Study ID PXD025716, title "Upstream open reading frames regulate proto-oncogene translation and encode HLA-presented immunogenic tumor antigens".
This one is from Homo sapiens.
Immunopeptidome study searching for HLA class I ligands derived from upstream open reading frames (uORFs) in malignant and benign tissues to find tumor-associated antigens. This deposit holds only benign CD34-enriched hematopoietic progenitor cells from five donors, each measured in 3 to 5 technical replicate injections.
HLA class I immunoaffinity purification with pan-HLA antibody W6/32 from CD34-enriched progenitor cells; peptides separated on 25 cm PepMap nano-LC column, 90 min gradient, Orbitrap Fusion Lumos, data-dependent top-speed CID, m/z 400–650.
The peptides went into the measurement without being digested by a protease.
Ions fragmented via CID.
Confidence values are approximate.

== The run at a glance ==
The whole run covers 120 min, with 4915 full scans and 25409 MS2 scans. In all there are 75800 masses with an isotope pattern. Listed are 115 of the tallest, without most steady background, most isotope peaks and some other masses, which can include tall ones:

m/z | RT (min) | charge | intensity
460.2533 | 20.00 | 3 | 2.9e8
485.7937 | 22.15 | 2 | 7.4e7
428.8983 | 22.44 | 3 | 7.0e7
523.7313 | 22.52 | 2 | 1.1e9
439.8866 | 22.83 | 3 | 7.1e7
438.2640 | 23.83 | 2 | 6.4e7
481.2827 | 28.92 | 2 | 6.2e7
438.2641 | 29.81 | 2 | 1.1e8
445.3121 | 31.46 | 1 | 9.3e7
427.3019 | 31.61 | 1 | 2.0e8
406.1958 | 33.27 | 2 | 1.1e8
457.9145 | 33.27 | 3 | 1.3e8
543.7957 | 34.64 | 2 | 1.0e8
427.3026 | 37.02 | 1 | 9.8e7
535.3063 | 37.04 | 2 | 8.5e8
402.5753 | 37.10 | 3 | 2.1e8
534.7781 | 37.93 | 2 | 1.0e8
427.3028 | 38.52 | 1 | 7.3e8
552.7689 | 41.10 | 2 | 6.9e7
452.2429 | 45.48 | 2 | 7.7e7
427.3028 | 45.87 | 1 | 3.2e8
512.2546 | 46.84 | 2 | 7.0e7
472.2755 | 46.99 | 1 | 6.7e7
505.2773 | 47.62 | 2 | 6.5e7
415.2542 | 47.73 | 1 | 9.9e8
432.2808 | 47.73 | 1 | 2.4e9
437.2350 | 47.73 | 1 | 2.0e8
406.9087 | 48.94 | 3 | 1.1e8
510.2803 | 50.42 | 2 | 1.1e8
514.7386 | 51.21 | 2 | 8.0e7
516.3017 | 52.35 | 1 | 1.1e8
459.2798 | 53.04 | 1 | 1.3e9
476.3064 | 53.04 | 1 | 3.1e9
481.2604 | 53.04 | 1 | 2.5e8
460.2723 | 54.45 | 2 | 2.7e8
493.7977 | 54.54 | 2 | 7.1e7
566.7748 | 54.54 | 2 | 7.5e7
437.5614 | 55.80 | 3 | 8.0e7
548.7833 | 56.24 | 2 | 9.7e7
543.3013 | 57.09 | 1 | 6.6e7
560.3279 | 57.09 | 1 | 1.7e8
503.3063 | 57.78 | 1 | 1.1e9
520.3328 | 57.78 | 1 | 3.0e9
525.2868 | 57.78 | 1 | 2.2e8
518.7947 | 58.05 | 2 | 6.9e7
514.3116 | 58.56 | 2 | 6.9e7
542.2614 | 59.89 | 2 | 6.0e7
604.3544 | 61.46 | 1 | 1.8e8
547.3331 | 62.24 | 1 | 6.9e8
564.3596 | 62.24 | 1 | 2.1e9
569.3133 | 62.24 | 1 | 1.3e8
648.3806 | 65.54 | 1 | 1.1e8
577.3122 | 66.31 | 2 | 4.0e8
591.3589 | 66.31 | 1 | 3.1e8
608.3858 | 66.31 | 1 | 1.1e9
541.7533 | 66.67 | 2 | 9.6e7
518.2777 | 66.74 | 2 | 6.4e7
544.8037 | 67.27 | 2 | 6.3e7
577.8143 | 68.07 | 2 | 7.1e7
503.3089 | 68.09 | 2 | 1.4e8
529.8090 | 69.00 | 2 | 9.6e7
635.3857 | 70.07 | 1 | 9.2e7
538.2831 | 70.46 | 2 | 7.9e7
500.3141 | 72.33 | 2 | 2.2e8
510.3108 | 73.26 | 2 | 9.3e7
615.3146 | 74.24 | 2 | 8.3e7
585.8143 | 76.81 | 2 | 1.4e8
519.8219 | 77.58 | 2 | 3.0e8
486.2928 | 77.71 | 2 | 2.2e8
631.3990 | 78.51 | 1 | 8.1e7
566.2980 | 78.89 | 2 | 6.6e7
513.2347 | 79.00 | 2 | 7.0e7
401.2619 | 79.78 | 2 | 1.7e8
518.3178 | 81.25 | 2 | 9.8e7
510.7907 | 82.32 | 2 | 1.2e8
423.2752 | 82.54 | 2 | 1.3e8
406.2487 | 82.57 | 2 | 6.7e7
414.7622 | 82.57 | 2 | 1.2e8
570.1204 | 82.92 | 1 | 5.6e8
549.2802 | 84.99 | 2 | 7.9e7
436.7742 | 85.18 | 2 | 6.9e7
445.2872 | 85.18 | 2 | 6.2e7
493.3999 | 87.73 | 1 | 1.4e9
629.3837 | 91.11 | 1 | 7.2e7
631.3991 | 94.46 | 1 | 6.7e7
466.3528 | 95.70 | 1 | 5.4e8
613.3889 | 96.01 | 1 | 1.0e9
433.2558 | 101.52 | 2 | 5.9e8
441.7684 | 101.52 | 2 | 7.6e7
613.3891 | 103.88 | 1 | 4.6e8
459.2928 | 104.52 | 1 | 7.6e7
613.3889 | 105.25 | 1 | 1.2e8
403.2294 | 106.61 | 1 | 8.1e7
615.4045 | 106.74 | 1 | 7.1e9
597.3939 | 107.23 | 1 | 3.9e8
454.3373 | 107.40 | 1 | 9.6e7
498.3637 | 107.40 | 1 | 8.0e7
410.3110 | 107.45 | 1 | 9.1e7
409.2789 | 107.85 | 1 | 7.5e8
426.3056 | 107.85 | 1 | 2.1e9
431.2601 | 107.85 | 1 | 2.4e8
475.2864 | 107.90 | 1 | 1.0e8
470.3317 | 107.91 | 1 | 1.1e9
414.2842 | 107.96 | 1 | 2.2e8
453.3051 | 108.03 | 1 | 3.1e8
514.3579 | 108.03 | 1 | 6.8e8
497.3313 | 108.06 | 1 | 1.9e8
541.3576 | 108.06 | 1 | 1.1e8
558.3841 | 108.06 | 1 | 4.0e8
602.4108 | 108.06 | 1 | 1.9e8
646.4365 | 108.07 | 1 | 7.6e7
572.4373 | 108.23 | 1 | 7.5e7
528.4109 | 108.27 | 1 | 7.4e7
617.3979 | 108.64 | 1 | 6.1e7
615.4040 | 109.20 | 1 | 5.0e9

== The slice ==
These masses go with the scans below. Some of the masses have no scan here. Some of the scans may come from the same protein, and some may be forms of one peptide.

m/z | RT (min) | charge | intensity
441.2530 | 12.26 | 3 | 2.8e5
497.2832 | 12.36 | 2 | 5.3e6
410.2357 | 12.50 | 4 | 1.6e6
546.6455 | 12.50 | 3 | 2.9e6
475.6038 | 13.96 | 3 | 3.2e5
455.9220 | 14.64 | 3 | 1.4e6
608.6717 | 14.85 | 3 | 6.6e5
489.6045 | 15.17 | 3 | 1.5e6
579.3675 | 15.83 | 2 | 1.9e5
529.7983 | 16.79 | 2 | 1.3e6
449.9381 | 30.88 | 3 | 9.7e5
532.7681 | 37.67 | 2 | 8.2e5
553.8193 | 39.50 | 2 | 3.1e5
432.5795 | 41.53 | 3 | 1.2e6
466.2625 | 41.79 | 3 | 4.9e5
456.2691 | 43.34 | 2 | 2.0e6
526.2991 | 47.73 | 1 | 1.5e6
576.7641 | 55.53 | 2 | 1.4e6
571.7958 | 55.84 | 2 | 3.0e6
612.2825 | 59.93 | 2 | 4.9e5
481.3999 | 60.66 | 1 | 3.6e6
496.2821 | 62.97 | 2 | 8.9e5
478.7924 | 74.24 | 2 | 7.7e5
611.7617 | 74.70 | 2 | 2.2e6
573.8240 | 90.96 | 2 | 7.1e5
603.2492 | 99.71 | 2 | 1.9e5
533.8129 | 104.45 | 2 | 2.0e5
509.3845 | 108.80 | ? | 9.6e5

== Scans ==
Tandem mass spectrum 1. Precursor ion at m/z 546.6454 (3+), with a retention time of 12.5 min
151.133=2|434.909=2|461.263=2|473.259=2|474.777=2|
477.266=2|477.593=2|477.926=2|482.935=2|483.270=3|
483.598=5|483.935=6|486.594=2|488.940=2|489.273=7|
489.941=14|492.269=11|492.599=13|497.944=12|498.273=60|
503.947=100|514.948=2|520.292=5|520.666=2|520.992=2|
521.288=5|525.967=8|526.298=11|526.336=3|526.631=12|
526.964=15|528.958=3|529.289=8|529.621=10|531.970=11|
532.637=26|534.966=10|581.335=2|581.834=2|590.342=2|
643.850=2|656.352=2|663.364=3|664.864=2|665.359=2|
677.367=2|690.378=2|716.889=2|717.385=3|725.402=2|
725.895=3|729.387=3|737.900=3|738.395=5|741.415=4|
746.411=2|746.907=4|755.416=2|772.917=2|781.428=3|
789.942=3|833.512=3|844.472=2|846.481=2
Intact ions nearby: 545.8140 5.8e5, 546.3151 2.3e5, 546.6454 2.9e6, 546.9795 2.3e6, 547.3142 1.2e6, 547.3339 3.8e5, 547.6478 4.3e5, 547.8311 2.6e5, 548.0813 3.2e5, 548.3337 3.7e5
Top candidate: RRWHRRVNTTQK
Assignment confidence: probable, 90%
Source protein: Large ribosomal subunit protein uL4 (RPL4, P36578)
What each peak is: y4 at 477.27, y6 at 690.38, y7 at 846.48, y10++ at 663.36, y11++ at 741.42, b6++ at 474.78, b8++ at 581.34, b11++ at 746.41, b11-NH3++ at 737.90, b8++ isotope at 581.83, b11-NH3++ isotope at 738.40

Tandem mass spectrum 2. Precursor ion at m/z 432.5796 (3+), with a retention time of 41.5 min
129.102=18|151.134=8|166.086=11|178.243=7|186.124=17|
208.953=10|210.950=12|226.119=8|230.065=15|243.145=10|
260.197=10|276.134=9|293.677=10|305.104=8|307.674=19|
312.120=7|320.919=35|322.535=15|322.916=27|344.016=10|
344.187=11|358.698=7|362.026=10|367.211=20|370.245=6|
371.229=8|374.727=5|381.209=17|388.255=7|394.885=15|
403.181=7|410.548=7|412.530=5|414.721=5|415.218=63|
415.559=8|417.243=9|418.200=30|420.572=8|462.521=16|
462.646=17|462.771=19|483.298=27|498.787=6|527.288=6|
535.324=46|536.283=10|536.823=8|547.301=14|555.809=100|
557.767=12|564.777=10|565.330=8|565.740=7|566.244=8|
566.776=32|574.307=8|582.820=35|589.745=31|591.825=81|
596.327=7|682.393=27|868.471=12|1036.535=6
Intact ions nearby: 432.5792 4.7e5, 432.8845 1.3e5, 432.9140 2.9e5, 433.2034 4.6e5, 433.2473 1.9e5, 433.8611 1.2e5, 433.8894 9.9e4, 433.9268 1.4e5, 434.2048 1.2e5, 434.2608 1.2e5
Top candidate: GKNKWFFQKL
Assignment confidence: secure, 99%
Source protein: Large ribosomal subunit protein eL27 (RPL27, P61353)
What each peak is: y2 at 260.20, y3 at 388.26, y4 at 535.32, y5 at 682.39, y6 at 868.47, y7++ at 498.79, y8++ at 555.81, b2 at 186.12, b5++ at 307.67, b6++ at 381.21, b8 at 1036.54, b9++ at 582.82, y3-H2O at 370.25, y3-NH3 at 371.23, y8-NH3++ at 547.30, b5-H2O at 596.33, b9-NH3++ at 574.31

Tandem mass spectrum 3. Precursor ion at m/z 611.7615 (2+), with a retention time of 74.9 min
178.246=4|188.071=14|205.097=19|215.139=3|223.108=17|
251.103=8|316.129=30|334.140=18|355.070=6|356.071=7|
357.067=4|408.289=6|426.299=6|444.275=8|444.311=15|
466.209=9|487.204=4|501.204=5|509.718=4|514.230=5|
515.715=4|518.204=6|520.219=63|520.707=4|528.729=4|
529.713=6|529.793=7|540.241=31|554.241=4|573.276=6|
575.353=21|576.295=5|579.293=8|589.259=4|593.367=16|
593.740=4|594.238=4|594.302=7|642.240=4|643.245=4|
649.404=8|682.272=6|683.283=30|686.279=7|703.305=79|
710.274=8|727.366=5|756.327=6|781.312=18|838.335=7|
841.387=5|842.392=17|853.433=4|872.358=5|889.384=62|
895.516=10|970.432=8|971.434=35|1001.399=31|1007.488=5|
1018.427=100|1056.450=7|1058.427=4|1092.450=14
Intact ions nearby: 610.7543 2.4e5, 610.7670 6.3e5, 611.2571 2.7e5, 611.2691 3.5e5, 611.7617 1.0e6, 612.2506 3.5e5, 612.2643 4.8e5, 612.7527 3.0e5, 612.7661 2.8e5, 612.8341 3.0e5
Top candidate: QEGPQYWEW
Assignment confidence: secure, 99%
Source protein: HLA class I histocompatibility antigen, alpha chain F (HLA-F, P30511)
What each peak is: y1 at 205.10, y2 at 334.14, y3 at 520.22, y4 at 683.28, b5 at 540.24, b6 at 703.31, b7 at 889.38, b8 at 1018.43, y2-H2O at 316.13, b6-NH3 at 686.28, b7-NH3 at 872.36, b8-NH3 at 1001.40

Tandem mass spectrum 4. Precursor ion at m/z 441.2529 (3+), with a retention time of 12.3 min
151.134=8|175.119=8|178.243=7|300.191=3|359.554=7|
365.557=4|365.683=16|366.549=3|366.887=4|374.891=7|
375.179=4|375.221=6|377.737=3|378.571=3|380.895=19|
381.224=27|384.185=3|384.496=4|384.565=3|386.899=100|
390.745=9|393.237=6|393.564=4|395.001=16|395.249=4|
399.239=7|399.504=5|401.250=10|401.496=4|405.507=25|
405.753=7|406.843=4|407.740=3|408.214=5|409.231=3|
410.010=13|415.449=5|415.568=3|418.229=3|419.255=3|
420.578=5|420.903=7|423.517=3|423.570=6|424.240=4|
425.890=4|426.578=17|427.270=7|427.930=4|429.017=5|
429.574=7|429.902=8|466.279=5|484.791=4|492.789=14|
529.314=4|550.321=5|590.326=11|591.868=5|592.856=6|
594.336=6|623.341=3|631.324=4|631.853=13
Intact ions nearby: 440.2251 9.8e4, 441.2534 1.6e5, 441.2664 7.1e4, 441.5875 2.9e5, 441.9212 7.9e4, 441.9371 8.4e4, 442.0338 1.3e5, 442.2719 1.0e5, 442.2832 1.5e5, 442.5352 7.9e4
Top candidate: RRVNTTQKRY
Assignment confidence: probable, 90%
Source protein: Large ribosomal subunit protein uL4 (RPL4, P36578)
What each peak is: y3 at 466.28, y4 at 594.34, b8++ at 492.79, b3-NH3 at 395.25

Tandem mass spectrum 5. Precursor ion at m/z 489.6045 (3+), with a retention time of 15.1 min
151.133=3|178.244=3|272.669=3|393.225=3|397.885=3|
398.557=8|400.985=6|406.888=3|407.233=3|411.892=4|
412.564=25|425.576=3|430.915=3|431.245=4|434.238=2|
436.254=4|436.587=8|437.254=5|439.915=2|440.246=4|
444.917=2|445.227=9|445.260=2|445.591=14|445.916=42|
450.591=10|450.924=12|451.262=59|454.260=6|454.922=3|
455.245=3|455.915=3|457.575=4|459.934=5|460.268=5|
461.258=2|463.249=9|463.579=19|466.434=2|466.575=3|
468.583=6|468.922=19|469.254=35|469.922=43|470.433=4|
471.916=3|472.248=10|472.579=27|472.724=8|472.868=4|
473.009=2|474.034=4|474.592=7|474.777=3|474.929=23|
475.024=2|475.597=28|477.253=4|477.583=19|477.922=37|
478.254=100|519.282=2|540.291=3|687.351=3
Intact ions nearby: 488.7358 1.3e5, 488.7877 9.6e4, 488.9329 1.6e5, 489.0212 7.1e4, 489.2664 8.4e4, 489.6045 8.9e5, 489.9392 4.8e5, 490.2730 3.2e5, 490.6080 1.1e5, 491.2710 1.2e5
Top candidate: TWRRWHRRVN
Assignment confidence: probable, 90%
Source protein: Large ribosomal subunit protein uL4 (RPL4, P36578)
What each peak is: y4++ at 272.67, y6++ at 434.24, b7++ at 540.29

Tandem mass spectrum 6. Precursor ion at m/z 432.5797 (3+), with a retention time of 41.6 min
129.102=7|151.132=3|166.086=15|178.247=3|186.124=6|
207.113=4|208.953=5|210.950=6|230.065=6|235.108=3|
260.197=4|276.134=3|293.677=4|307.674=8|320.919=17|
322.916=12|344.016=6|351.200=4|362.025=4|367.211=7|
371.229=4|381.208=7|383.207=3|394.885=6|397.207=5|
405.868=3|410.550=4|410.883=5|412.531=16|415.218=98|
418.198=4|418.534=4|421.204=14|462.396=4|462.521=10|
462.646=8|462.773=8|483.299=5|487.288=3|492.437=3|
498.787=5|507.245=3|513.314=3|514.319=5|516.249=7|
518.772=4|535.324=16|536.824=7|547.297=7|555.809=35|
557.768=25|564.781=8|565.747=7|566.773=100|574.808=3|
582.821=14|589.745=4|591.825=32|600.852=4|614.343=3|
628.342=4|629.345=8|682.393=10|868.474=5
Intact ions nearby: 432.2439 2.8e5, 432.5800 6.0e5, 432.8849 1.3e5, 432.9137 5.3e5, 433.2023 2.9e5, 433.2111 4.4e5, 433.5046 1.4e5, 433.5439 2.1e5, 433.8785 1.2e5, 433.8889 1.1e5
Same precursor as scan 2 and at about the same time. Recurring here: scan 2's b6++, b9++, y2, y4, y5, y6, y7++ and y8++.
Top candidate: GKNKWFFQKL
Assignment confidence: secure, 99%
Source protein: Large ribosomal subunit protein eL27 (RPL27, P61353)
What each peak is: y2 at 260.20, y4 at 535.32, y5 at 682.39, y6 at 868.47, y7++ at 498.79, y8++ at 555.81, b2 at 186.12, b5 at 614.34, b5++ at 307.67, b6++ at 381.21, b8++ at 518.77, b9++ at 582.82, y3-NH3 at 371.23, y8-NH3++ at 547.30

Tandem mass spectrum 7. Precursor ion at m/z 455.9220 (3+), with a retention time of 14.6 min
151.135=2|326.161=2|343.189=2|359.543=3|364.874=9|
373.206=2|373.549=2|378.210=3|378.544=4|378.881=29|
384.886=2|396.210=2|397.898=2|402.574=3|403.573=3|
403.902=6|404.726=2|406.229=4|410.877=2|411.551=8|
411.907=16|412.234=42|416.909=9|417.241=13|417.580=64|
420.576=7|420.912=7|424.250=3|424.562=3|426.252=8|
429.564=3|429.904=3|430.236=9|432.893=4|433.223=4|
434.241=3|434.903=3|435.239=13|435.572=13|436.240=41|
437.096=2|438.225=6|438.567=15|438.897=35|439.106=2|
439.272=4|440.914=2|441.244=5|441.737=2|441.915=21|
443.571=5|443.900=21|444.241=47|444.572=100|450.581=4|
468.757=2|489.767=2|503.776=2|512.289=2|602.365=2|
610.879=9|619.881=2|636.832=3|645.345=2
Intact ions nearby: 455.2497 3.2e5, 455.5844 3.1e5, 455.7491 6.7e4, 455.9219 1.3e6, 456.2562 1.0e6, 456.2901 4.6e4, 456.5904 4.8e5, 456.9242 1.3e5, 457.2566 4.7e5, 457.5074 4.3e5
Top candidate: WRRWHRRVN
Assignment confidence: probable, 90%
Source protein: Large ribosomal subunit protein uL4 (RPL4, P36578)
What each peak is: y6++ at 434.24, y7++ at 512.29, b2 at 343.19, b6++ at 489.77, y7-NH3++ at 503.78, b2-NH3 at 326.16

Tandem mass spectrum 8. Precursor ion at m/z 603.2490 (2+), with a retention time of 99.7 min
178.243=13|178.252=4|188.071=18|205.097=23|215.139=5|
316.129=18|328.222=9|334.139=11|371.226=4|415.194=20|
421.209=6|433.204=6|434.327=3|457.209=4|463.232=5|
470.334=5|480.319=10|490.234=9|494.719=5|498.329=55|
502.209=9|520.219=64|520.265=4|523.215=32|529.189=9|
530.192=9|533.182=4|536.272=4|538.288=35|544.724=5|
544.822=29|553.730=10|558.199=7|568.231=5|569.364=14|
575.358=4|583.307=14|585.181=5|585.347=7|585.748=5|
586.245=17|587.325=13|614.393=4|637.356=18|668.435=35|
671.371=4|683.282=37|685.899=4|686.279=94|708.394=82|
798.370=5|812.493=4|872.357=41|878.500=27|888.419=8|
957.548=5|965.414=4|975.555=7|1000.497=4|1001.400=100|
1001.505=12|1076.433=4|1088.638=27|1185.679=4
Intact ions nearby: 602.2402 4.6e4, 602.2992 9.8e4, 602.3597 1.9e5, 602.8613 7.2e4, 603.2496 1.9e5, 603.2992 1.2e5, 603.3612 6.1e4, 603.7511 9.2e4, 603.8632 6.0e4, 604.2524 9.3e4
Compared with scan 3, the neutral mass is about 17.02 Da lighter. Shared peaks include scan 3's y1, y2, y3 and y4. Shifted by that mass: that scan's b5 to 523.22, b6 to 686.28, b7 to 872.36, b8 to 1001.40.
Top candidate: [Gln->pyro-Glu]-QEGPQYWEW
Assignment confidence: secure, 99%
Source protein: HLA class I histocompatibility antigen, alpha chain F (HLA-F, P30511)
What each peak is: y1 at 205.10, y2 at 334.14, y3 at 520.22, y4 at 683.28, y7 at 965.41, b5 at 523.22, b6 at 686.28, b7 at 872.36, b8 at 1001.40, y2-H2O at 316.13, y3-H2O at 502.21
Probably co-isolated: TLLGLAVGSYLV, charge 2, m/z 603.36; its peaks: b2 at 215.14, b3 at 328.22, b5 at 498.33, y5 at 538.29, b6 at 569.36, y6 at 637.36, b7 at 668.44, y7 at 708.39, b9 at 812.49, y9 at 878.50, b10 at 975.56, b11 at 1088.64

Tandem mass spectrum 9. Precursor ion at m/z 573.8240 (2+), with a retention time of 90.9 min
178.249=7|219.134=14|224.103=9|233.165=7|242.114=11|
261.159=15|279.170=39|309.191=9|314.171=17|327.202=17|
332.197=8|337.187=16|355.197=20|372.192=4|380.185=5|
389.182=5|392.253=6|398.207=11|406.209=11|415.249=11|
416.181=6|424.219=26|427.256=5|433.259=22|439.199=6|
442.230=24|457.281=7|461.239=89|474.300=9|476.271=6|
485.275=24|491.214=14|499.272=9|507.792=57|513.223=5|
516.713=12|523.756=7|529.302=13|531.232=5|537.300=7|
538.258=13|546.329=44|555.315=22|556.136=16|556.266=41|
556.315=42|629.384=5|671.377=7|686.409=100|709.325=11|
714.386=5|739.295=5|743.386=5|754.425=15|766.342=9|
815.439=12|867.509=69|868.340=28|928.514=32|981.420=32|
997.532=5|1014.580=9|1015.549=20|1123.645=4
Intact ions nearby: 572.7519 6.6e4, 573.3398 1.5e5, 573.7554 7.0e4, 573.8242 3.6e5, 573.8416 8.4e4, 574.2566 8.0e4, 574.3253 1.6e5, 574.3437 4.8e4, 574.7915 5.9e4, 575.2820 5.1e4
Top candidate: FLAELPGSLSL
Assignment confidence: secure, 99%
Source protein: Zinc finger protein PLAGL2 (PLAGL2, Q9UPG8)
What each peak is: y2 at 219.13, y5 at 476.27, y7 at 686.41, b2 at 261.16, b3 at 332.20, b4 at 461.24, b6 at 671.38, b9 at 928.51, b10 at 1015.55, y6-H2O at 555.32, b5-H2O at 556.32, b10-H2O at 997.53, a2 at 233.17, int PGS-H2O at 224.10, int PGS at 242.11, int LAE at 314.17, int LPGS at 355.20, int LAEL at 427.26, int PGSLS at 442.23

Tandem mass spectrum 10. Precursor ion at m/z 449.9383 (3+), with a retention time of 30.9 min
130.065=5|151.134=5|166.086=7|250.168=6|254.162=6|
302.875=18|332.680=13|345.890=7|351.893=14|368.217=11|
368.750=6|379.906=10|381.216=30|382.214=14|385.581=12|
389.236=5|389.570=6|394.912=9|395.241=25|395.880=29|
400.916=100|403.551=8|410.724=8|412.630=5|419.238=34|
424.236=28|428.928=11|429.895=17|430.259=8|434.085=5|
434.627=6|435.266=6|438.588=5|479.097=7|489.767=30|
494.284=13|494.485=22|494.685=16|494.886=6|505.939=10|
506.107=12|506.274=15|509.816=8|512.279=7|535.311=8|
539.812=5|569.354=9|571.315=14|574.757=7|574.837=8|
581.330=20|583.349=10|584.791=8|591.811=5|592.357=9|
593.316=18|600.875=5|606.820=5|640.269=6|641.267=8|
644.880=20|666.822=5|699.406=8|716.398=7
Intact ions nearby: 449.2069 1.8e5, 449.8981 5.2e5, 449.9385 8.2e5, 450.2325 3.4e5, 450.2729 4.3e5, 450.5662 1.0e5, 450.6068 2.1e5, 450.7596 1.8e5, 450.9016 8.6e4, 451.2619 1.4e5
Top candidate: RLPRVRKEFF
Assignment confidence: uncertain, 60%
Source protein: Coronin-7 (CORO7, P57737), if the peptide is right
What each peak is: y1 at 166.09, y8++ at 539.81, b8-NH3++ at 509.82, b9-NH3++ at 583.35

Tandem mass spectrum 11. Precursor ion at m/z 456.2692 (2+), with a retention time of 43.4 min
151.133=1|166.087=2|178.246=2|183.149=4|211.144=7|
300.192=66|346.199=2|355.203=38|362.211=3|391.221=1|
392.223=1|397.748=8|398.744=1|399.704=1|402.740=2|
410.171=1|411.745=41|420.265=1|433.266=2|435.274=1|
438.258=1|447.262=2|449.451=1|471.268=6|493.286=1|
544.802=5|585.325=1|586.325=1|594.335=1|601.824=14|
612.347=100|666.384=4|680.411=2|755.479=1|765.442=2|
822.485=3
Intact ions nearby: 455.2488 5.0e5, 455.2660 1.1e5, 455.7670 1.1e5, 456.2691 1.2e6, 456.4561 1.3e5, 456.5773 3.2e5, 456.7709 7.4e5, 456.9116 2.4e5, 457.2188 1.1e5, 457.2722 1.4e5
Top candidate: RVADGLPLA
Assignment confidence: secure, 99%
Source protein: Vesicle-trafficking protein SEC22b (SEC22B, O75396)
What each peak is: y3 at 300.19, y6 at 585.33, b6 at 612.35, b7++ at 355.20, b8 at 822.49, b8++ at 411.75, b6-H2O at 594.34, b7-H2O++ at 346.20, b8-H2O++ at 402.74, precursor-H2O++ at 447.26, int LP-CO at 183.15, int LP at 211.14

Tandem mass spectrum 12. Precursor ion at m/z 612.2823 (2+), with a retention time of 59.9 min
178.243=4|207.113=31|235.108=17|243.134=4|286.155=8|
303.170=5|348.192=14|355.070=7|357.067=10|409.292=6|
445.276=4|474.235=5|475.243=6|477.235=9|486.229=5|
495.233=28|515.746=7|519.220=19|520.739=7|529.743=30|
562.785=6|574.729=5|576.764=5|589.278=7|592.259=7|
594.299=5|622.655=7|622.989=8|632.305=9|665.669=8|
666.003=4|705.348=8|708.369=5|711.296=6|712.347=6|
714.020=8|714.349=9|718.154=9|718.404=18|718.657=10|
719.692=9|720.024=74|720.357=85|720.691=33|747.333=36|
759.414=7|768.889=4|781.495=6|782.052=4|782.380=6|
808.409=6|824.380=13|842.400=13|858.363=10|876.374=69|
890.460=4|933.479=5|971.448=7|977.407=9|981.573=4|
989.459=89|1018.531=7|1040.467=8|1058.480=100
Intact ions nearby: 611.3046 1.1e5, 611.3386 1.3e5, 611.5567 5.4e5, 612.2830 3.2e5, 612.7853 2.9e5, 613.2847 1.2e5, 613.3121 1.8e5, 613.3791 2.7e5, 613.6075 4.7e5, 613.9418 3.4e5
Top candidate: AYLEDLHSEF
Assignment confidence: secure, 99%
Source protein: Vesicle-trafficking protein SEC22b (SEC22B, O75396)
What each peak is: y4 at 519.22, y5 at 632.31, y6 at 747.33, y7 at 876.37, y8 at 989.46, y8++ at 495.23, y9++ at 576.76, b2 at 235.11, b3 at 348.19, b4 at 477.24, b5 at 592.26, b6 at 705.35, b7 at 842.40, b9 at 1058.48, b9++ at 529.74, y7-H2O at 858.36, y8-H2O at 971.45, y8-H2O++ at 486.23, b9-H2O at 1040.47, b9-H2O++ at 520.74, a2 at 207.11, int LE at 243.13

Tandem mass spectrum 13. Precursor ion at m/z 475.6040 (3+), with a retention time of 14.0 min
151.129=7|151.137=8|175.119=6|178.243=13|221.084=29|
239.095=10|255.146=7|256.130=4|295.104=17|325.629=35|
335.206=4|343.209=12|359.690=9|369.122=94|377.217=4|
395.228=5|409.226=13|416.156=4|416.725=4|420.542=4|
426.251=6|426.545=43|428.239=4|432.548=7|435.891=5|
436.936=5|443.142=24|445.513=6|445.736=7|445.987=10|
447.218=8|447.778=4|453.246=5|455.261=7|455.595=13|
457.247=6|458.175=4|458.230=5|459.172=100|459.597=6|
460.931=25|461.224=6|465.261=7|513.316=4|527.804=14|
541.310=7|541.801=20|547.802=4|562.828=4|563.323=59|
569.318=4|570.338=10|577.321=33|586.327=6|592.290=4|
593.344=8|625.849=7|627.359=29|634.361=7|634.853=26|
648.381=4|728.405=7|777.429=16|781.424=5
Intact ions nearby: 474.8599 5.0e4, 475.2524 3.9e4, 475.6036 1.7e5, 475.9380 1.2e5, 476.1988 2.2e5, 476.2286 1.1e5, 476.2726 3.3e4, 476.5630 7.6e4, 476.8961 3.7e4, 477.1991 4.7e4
Top candidate: not identified

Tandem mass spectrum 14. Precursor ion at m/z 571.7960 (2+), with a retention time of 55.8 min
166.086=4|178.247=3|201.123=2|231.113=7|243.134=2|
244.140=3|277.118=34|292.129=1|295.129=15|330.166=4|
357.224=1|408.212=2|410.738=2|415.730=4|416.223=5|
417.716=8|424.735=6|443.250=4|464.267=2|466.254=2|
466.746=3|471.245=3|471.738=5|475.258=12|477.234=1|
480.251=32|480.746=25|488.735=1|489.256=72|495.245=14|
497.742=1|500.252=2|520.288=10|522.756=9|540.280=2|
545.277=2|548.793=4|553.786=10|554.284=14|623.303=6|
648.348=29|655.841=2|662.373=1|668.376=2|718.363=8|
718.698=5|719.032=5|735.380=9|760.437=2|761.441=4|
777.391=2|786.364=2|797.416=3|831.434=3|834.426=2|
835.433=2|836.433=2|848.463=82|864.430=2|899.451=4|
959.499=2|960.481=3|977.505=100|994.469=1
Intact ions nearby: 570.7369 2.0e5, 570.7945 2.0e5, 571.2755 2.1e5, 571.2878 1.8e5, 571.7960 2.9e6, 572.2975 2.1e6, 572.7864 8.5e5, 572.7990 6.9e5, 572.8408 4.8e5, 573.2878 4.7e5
Top candidate: SRLYQSLEF
Assignment confidence: secure, 99%
Source protein: Protein unc-13 homolog D (UNC13D, Q70J99)
What each peak is: y1 at 166.09, y2 at 295.13, y3 at 408.21, y4 at 495.25, y5 at 623.30, y6 at 786.36, y7 at 899.45, b2 at 244.14, b3 at 357.22, b4 at 520.29, b5 at 648.35, b6 at 735.38, b7 at 848.46, b7++ at 424.74, b8 at 977.51, b8++ at 489.26, y2-H2O at 277.12, y4-H2O at 477.23, b7-NH3 at 831.43, b7-H2O++ at 415.73, b7-NH3++ at 416.22, b8-H2O at 959.50, b8-NH3 at 960.48, b8-H2O++ at 480.25, b8-NH3++ at 480.75, int SL at 201.12, int LE at 243.13, int YQ at 292.13, int SLE at 330.17

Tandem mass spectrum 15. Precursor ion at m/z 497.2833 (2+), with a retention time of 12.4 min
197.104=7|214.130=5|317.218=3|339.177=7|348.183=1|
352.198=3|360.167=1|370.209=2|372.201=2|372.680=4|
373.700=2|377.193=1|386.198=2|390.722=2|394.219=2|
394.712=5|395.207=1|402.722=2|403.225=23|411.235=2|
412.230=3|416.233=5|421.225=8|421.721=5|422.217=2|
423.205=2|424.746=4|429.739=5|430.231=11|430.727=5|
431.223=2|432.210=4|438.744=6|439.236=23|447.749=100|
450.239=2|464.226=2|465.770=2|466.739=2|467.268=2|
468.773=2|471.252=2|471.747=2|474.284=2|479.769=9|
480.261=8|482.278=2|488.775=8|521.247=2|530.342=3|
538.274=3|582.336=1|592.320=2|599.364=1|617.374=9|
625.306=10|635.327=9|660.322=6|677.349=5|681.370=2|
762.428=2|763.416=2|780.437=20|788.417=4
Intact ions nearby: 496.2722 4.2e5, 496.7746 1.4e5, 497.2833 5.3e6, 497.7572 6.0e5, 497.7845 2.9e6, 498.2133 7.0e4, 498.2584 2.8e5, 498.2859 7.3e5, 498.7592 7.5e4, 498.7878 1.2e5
Top candidate: GRYSGRKAV
Assignment confidence: secure, 99%
Source protein: Large ribosomal subunit protein eL27 (RPL27, P61353)
What each peak is: y3 at 317.22, y5 at 530.34, y6 at 617.37, y7 at 780.44, y7++ at 390.72, y8++ at 468.77, b2 at 214.13, b3 at 377.19, b4 at 464.23, b5 at 521.25, b6 at 677.35, b6++ at 339.18, b7++ at 403.23, b8++ at 438.74, y6-H2O at 599.36, y7-H2O at 762.43, y7-NH3 at 763.42, b2-NH3 at 197.10, b3-NH3 at 360.17, b6-NH3 at 660.32, b7-NH3 at 788.42, b7-H2O++ at 394.22, b7-NH3++ at 394.71, b8-H2O++ at 429.74, b8-NH3++ at 430.23, precursor-NH3++ at 488.78

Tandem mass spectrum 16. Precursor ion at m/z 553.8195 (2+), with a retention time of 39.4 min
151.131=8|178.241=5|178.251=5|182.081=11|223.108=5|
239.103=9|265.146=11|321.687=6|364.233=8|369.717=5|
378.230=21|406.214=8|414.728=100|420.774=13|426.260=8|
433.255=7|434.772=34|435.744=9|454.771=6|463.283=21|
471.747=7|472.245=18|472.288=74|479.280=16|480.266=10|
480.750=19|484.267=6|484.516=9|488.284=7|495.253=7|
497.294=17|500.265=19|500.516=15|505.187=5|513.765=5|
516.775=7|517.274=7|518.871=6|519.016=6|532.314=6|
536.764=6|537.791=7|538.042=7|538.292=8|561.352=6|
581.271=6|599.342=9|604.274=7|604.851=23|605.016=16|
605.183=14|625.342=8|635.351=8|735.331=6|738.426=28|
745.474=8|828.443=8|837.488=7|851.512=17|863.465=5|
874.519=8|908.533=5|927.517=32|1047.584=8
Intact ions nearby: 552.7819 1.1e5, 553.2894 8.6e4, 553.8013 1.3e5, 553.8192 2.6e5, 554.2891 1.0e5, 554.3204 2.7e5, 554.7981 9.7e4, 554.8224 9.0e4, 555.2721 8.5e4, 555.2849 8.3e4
Top candidate: RRSEILLGY
Assignment confidence: secure, 99%
Source protein: Mitoguardin 2 (MIGA2, Q7L4E1)
What each peak is: y1 at 182.08, y2 at 239.10, b4++ at 265.15, b5++ at 321.69, b6++ at 378.23, b7++ at 434.77, b8++ at 463.28, b5-NH3 at 625.34, b6-NH3 at 738.43, b6-NH3++ at 369.72, b7-NH3 at 851.51, b7-NH3++ at 426.26, b8-NH3 at 908.53, b8-NH3++ at 454.77
Probably co-isolated: RYIKALETL, charge 2, m/z 553.83; its peaks: b3 at 433.26, b4 at 561.35, b6 at 745.47, b7 at 874.52

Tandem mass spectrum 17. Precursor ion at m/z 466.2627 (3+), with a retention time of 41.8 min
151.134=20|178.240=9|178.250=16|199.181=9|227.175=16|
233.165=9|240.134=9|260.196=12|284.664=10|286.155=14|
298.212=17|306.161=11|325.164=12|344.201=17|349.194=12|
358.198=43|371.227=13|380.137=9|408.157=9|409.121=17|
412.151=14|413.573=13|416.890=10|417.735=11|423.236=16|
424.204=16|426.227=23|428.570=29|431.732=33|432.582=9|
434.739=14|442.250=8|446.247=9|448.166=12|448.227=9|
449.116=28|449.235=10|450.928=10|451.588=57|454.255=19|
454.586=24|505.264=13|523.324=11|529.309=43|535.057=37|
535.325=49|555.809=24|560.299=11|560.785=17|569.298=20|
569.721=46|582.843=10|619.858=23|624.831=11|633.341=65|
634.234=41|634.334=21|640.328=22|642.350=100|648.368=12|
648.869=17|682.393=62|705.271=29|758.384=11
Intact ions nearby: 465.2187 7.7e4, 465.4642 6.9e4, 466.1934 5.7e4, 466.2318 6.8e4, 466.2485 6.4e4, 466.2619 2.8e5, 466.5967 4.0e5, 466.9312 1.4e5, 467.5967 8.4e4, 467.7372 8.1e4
Against scan 6, this peptide measures about 101.05 Da heavier. The peaks in common include scan 6's y2, y4, y5 and y8++. Shifted by that mass, divided by the ion's charge: that scan's b5++ to 358.20 (b6++ here), b6++ to 431.73 (b7++ here), b8++ to 569.30 (b9++ here), b9++ to 633.34 (b10++ here).
Top candidate: TGKNKWFFQKL
Assignment confidence: secure, 99%
Source protein: Large ribosomal subunit protein eL27 (RPL27, P61353)
What each peak is: y2 at 260.20, y4 at 535.33, y5 at 682.39, y6++ at 434.74, y8++ at 555.81, y9++ at 619.86, y9+++ at 413.57, y10++ at 648.37, y10+++ at 432.58, b5 at 529.31, b6++ at 358.20, b7++ at 431.73, b8++ at 505.26, b9++ at 569.30, b10++ at 633.34, y3-NH3 at 371.23, y6-NH3++ at 426.23, b6-H2O++ at 349.19, b9-NH3++ at 560.79, b10-NH3++ at 624.83, y10++ isotope at 648.87

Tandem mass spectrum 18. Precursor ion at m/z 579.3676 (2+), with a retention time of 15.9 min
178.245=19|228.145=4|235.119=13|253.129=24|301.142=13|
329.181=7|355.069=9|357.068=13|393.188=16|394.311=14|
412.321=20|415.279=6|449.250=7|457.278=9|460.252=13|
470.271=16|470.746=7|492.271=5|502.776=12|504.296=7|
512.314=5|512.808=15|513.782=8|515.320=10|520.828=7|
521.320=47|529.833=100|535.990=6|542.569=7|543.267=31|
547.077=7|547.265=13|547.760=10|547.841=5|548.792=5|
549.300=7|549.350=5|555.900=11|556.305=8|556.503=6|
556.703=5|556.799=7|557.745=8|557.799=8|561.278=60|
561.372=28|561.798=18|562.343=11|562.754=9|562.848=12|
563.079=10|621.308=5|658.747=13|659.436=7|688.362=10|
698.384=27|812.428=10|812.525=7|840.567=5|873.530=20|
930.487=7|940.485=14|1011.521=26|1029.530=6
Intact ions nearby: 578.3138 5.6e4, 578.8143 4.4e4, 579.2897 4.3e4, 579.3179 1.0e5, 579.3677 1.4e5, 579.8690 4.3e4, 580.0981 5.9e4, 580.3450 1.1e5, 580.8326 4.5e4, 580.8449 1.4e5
Top candidate: KRFLRKPNV
Assignment confidence: probable, 90%
Source protein: 40-kDa huntingtin-associated protein (F8A1, P23610)
What each peak is: y3 at 329.18, y4 at 457.28, y7 at 873.53, y8++ at 515.32, b6++ at 415.28, b8++ at 520.83, b6-NH3 at 812.53, b8-NH3++ at 512.31

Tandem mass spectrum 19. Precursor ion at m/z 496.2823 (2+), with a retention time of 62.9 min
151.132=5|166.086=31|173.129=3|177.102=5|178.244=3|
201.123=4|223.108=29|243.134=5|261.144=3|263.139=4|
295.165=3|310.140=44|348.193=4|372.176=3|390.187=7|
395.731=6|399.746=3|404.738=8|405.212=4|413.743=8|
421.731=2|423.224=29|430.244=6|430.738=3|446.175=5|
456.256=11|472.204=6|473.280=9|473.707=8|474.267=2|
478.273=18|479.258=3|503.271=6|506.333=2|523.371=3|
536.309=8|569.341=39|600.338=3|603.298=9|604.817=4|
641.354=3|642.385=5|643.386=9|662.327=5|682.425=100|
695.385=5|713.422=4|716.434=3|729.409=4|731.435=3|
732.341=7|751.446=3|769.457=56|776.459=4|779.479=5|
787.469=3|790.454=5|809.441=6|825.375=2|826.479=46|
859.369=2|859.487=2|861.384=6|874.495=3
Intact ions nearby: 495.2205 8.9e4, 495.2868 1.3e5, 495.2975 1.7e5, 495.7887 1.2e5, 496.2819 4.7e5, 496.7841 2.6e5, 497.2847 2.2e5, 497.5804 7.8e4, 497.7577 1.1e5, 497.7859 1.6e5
Top candidate: GRIEILSGF
Assignment confidence: secure, 99%
Source protein: Proton-coupled zinc antiporter SLC30A5 (SLC30A5, Q8TAD4)
What each peak is: y1 at 166.09, y2 at 223.11, y3 at 310.14, y4 at 423.22, y5 at 536.31, b4 at 456.26, b5 at 569.34, b6 at 682.43, b7 at 769.46, b8 at 826.48, b8++ at 413.74, y4-H2O at 405.21, b7-H2O at 751.45, b8-H2O++ at 404.74, int LS-CO at 173.13, int LS at 201.12, int IE at 243.13

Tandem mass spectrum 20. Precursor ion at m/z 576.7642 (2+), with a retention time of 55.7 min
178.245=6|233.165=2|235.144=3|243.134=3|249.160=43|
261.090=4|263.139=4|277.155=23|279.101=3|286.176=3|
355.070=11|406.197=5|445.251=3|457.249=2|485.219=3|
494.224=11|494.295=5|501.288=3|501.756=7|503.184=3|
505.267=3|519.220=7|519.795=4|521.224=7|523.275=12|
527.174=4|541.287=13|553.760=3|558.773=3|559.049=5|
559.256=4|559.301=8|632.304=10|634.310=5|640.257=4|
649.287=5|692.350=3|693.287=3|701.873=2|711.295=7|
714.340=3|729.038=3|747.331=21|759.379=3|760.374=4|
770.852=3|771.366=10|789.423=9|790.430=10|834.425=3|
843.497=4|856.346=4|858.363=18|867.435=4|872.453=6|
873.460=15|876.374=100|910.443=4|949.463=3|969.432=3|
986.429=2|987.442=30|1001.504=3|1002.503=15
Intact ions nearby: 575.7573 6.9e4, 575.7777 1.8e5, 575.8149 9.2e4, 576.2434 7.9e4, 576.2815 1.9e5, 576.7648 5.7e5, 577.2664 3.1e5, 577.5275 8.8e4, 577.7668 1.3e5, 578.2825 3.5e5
Compared with scan 12, the neutral mass is about 71.04 Da lighter. The peaks in common include that scan's y4, y5, y6 and y7. Shifted by that mass: scan 12's b3 to 277.16 (b2 here), b4 to 406.20 (b3 here), b5 to 521.22 (b4 here), b6 to 634.31 (b5 here), b7 to 771.37 (b6 here).
Top candidate: YLEDLHSEF
Assignment confidence: secure, 99%
Source protein: Vesicle-trafficking protein SEC22b (SEC22B, O75396)
What each peak is: y4 at 519.22, y5 at 632.30, y6 at 747.33, y7 at 876.37, b2 at 277.16, b3 at 406.20, b4 at 521.22, b5 at 634.31, b6 at 771.37, b8 at 987.44, b8++ at 494.22, y7-H2O at 858.36, b8-H2O at 969.43, b8-H2O++ at 485.22, a2 at 249.16, int LE at 243.13

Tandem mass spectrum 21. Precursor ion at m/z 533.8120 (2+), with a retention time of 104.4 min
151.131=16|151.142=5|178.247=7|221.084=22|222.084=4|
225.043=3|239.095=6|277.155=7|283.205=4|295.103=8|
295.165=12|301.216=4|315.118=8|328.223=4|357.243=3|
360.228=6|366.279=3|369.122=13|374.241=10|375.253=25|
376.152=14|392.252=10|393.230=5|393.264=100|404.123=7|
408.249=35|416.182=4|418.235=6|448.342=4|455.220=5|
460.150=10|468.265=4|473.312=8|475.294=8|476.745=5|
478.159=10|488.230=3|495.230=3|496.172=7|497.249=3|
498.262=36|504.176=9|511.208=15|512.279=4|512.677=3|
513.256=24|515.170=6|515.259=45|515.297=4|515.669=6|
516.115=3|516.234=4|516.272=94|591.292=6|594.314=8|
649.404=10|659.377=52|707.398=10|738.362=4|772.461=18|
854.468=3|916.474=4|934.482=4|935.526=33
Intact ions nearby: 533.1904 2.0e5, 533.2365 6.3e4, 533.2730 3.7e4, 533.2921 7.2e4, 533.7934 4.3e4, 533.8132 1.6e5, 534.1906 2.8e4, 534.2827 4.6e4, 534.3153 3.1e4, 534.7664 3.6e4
Top candidate: VLFLGELYL
Assignment confidence: probable, 95%
Source protein: Polyadenylate-binding protein-interacting protein 1 (PAIP1, Q9H074)
What each peak is: y2 at 295.17, y3 at 408.25, y5 at 594.31, y6 at 707.40, y7 at 854.47, b3 at 360.23, b4 at 473.31, b6 at 659.38, b7 at 772.46, b8 at 935.53, y2-H2O at 277.16, int LFL at 374.24

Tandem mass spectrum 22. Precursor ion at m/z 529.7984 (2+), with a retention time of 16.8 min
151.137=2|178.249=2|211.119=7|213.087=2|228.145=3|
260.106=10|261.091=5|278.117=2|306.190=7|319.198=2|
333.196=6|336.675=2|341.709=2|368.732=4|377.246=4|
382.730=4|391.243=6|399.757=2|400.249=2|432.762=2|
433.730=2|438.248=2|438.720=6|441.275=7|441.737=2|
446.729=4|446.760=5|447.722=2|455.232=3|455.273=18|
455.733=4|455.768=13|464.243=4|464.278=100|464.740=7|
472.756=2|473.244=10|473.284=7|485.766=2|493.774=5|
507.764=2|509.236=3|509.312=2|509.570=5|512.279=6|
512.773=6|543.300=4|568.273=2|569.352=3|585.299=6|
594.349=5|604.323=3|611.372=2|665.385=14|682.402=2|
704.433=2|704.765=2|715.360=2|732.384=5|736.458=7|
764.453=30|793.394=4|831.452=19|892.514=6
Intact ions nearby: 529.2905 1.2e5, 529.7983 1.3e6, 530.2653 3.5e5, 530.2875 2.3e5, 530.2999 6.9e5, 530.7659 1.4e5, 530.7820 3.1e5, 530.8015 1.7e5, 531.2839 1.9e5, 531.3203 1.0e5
Top candidate: ARVQRAVQM
Assignment confidence: secure, 99%
Source protein: Protein unc-13 homolog D (UNC13D, Q70J99)
What each peak is: y2 at 278.12, y5 at 604.32, y6 at 732.38, y7 at 831.45, b2 at 228.15, b4 at 455.27, b5 at 611.37, b5++ at 306.19, b6++ at 341.71, b7++ at 391.24, y2-H2O at 260.11, y2-NH3 at 261.09, y6-NH3 at 715.36, y8-NH3++ at 485.77, b2-NH3 at 211.12, b4-NH3 at 438.25, b5-NH3 at 594.35, b6-NH3 at 665.39, b6-NH3++ at 333.20, b7-NH3 at 764.45, b7-NH3++ at 382.73, b8-NH3 at 892.51, b8-NH3++ at 446.76

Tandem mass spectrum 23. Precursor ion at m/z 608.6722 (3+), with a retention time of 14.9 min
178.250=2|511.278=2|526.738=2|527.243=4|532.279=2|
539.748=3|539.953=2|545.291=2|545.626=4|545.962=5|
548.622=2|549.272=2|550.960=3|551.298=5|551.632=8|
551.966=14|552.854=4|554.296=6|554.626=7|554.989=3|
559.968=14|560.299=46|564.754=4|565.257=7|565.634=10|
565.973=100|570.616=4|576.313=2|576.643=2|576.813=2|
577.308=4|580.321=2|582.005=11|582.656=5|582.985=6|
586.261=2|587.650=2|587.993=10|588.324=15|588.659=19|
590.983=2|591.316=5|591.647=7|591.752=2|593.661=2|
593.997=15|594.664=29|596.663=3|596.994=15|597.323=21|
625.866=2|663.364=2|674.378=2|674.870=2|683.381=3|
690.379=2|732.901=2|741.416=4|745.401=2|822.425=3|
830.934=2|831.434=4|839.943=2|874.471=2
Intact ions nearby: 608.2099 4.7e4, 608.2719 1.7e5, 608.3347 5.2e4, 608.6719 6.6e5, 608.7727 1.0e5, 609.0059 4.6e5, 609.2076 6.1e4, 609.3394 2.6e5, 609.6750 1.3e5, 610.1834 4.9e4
Compared with scan 1, this peptide measures about 186.08 Da heavier. The peaks in common include scan 1's y6, y10++ and y11++. Shifted by that mass, divided by the ion's charge: that scan's b8++ to 674.38 (b9++ here).
Top candidate: WRRWHRRVNTTQK
Assignment confidence: probable, 90%
Source protein: Large ribosomal subunit protein uL4 (RPL4, P36578)
What each peak is: y5 at 591.32, y6 at 690.38, y10++ at 663.36, y11++ at 741.42, b5 at 822.43, b9++ at 674.38, y11-NH3++ at 732.90, b12-NH3++ at 830.93, b12-NH3++ isotope at 831.43

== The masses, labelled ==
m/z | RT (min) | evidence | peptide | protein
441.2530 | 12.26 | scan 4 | RRVNTTQKRY | RPL4
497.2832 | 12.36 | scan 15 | GRYSGRKAV | RPL27
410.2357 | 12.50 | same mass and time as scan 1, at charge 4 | RRWHRRVNTTQK | RPL4
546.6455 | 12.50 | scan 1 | RRWHRRVNTTQK | RPL4
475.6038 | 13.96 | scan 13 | unlabelled | -
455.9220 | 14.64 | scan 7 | WRRWHRRVN | RPL4
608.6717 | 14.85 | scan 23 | WRRWHRRVNTTQK | RPL4
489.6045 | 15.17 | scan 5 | TWRRWHRRVN | RPL4
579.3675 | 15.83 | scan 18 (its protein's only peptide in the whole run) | KRFLRKPNV | F8A1 (rests on one peptide)
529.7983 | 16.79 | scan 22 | ARVQRAVQM | UNC13D
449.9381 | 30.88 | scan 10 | RLPRVRKEFF (uncertain) | CORO7, if the peptide is right
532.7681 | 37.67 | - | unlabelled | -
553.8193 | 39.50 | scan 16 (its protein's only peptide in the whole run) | RRSEILLGY | MIGA2 (rests on one peptide)
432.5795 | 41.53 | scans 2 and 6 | GKNKWFFQKL | RPL27
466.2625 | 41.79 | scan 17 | TGKNKWFFQKL | RPL27
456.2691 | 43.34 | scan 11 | RVADGLPLA | SEC22B
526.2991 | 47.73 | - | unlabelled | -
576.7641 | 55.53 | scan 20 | YLEDLHSEF | SEC22B
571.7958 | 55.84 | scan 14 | SRLYQSLEF | UNC13D
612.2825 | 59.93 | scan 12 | AYLEDLHSEF | SEC22B
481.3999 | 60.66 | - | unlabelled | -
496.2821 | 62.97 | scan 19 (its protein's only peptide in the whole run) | GRIEILSGF | SLC30A5 (rests on one peptide)
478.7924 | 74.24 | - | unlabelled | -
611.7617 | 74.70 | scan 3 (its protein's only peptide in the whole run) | QEGPQYWEW | HLA-F (rests on one peptide)
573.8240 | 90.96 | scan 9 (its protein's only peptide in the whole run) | FLAELPGSLSL | PLAGL2 (rests on one peptide)
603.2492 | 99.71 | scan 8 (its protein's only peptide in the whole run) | [Gln->pyro-Glu]-QEGPQYWEW | HLA-F (rests on one peptide)
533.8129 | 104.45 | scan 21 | VLFLGELYL | PAIP1
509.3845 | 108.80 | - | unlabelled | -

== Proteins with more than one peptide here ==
- Scans 1, 4, 5, 7 and 23: 5 peptides of Large ribosomal subunit protein uL4 (RPL4, P36578). These scans cover residues 107-122 of its 427 residues.
- Scans 2, 6, 15 and 17: 3 peptides of Large ribosomal subunit protein eL27 (RPL27, P61353). These scans cover residues 16-24 and 124-134 of its 136 residues.
- Scans 11, 12 and 20: 3 peptides of Vesicle-trafficking protein SEC22b (SEC22B, O75396). These scans cover residues 9-17 and 86-95 of its 215 residues.
- Scans 14 and 22: 2 peptides of Protein unc-13 homolog D (UNC13D, Q70J99). These scans cover residues 358-366 and 606-614 of its 1090 residues.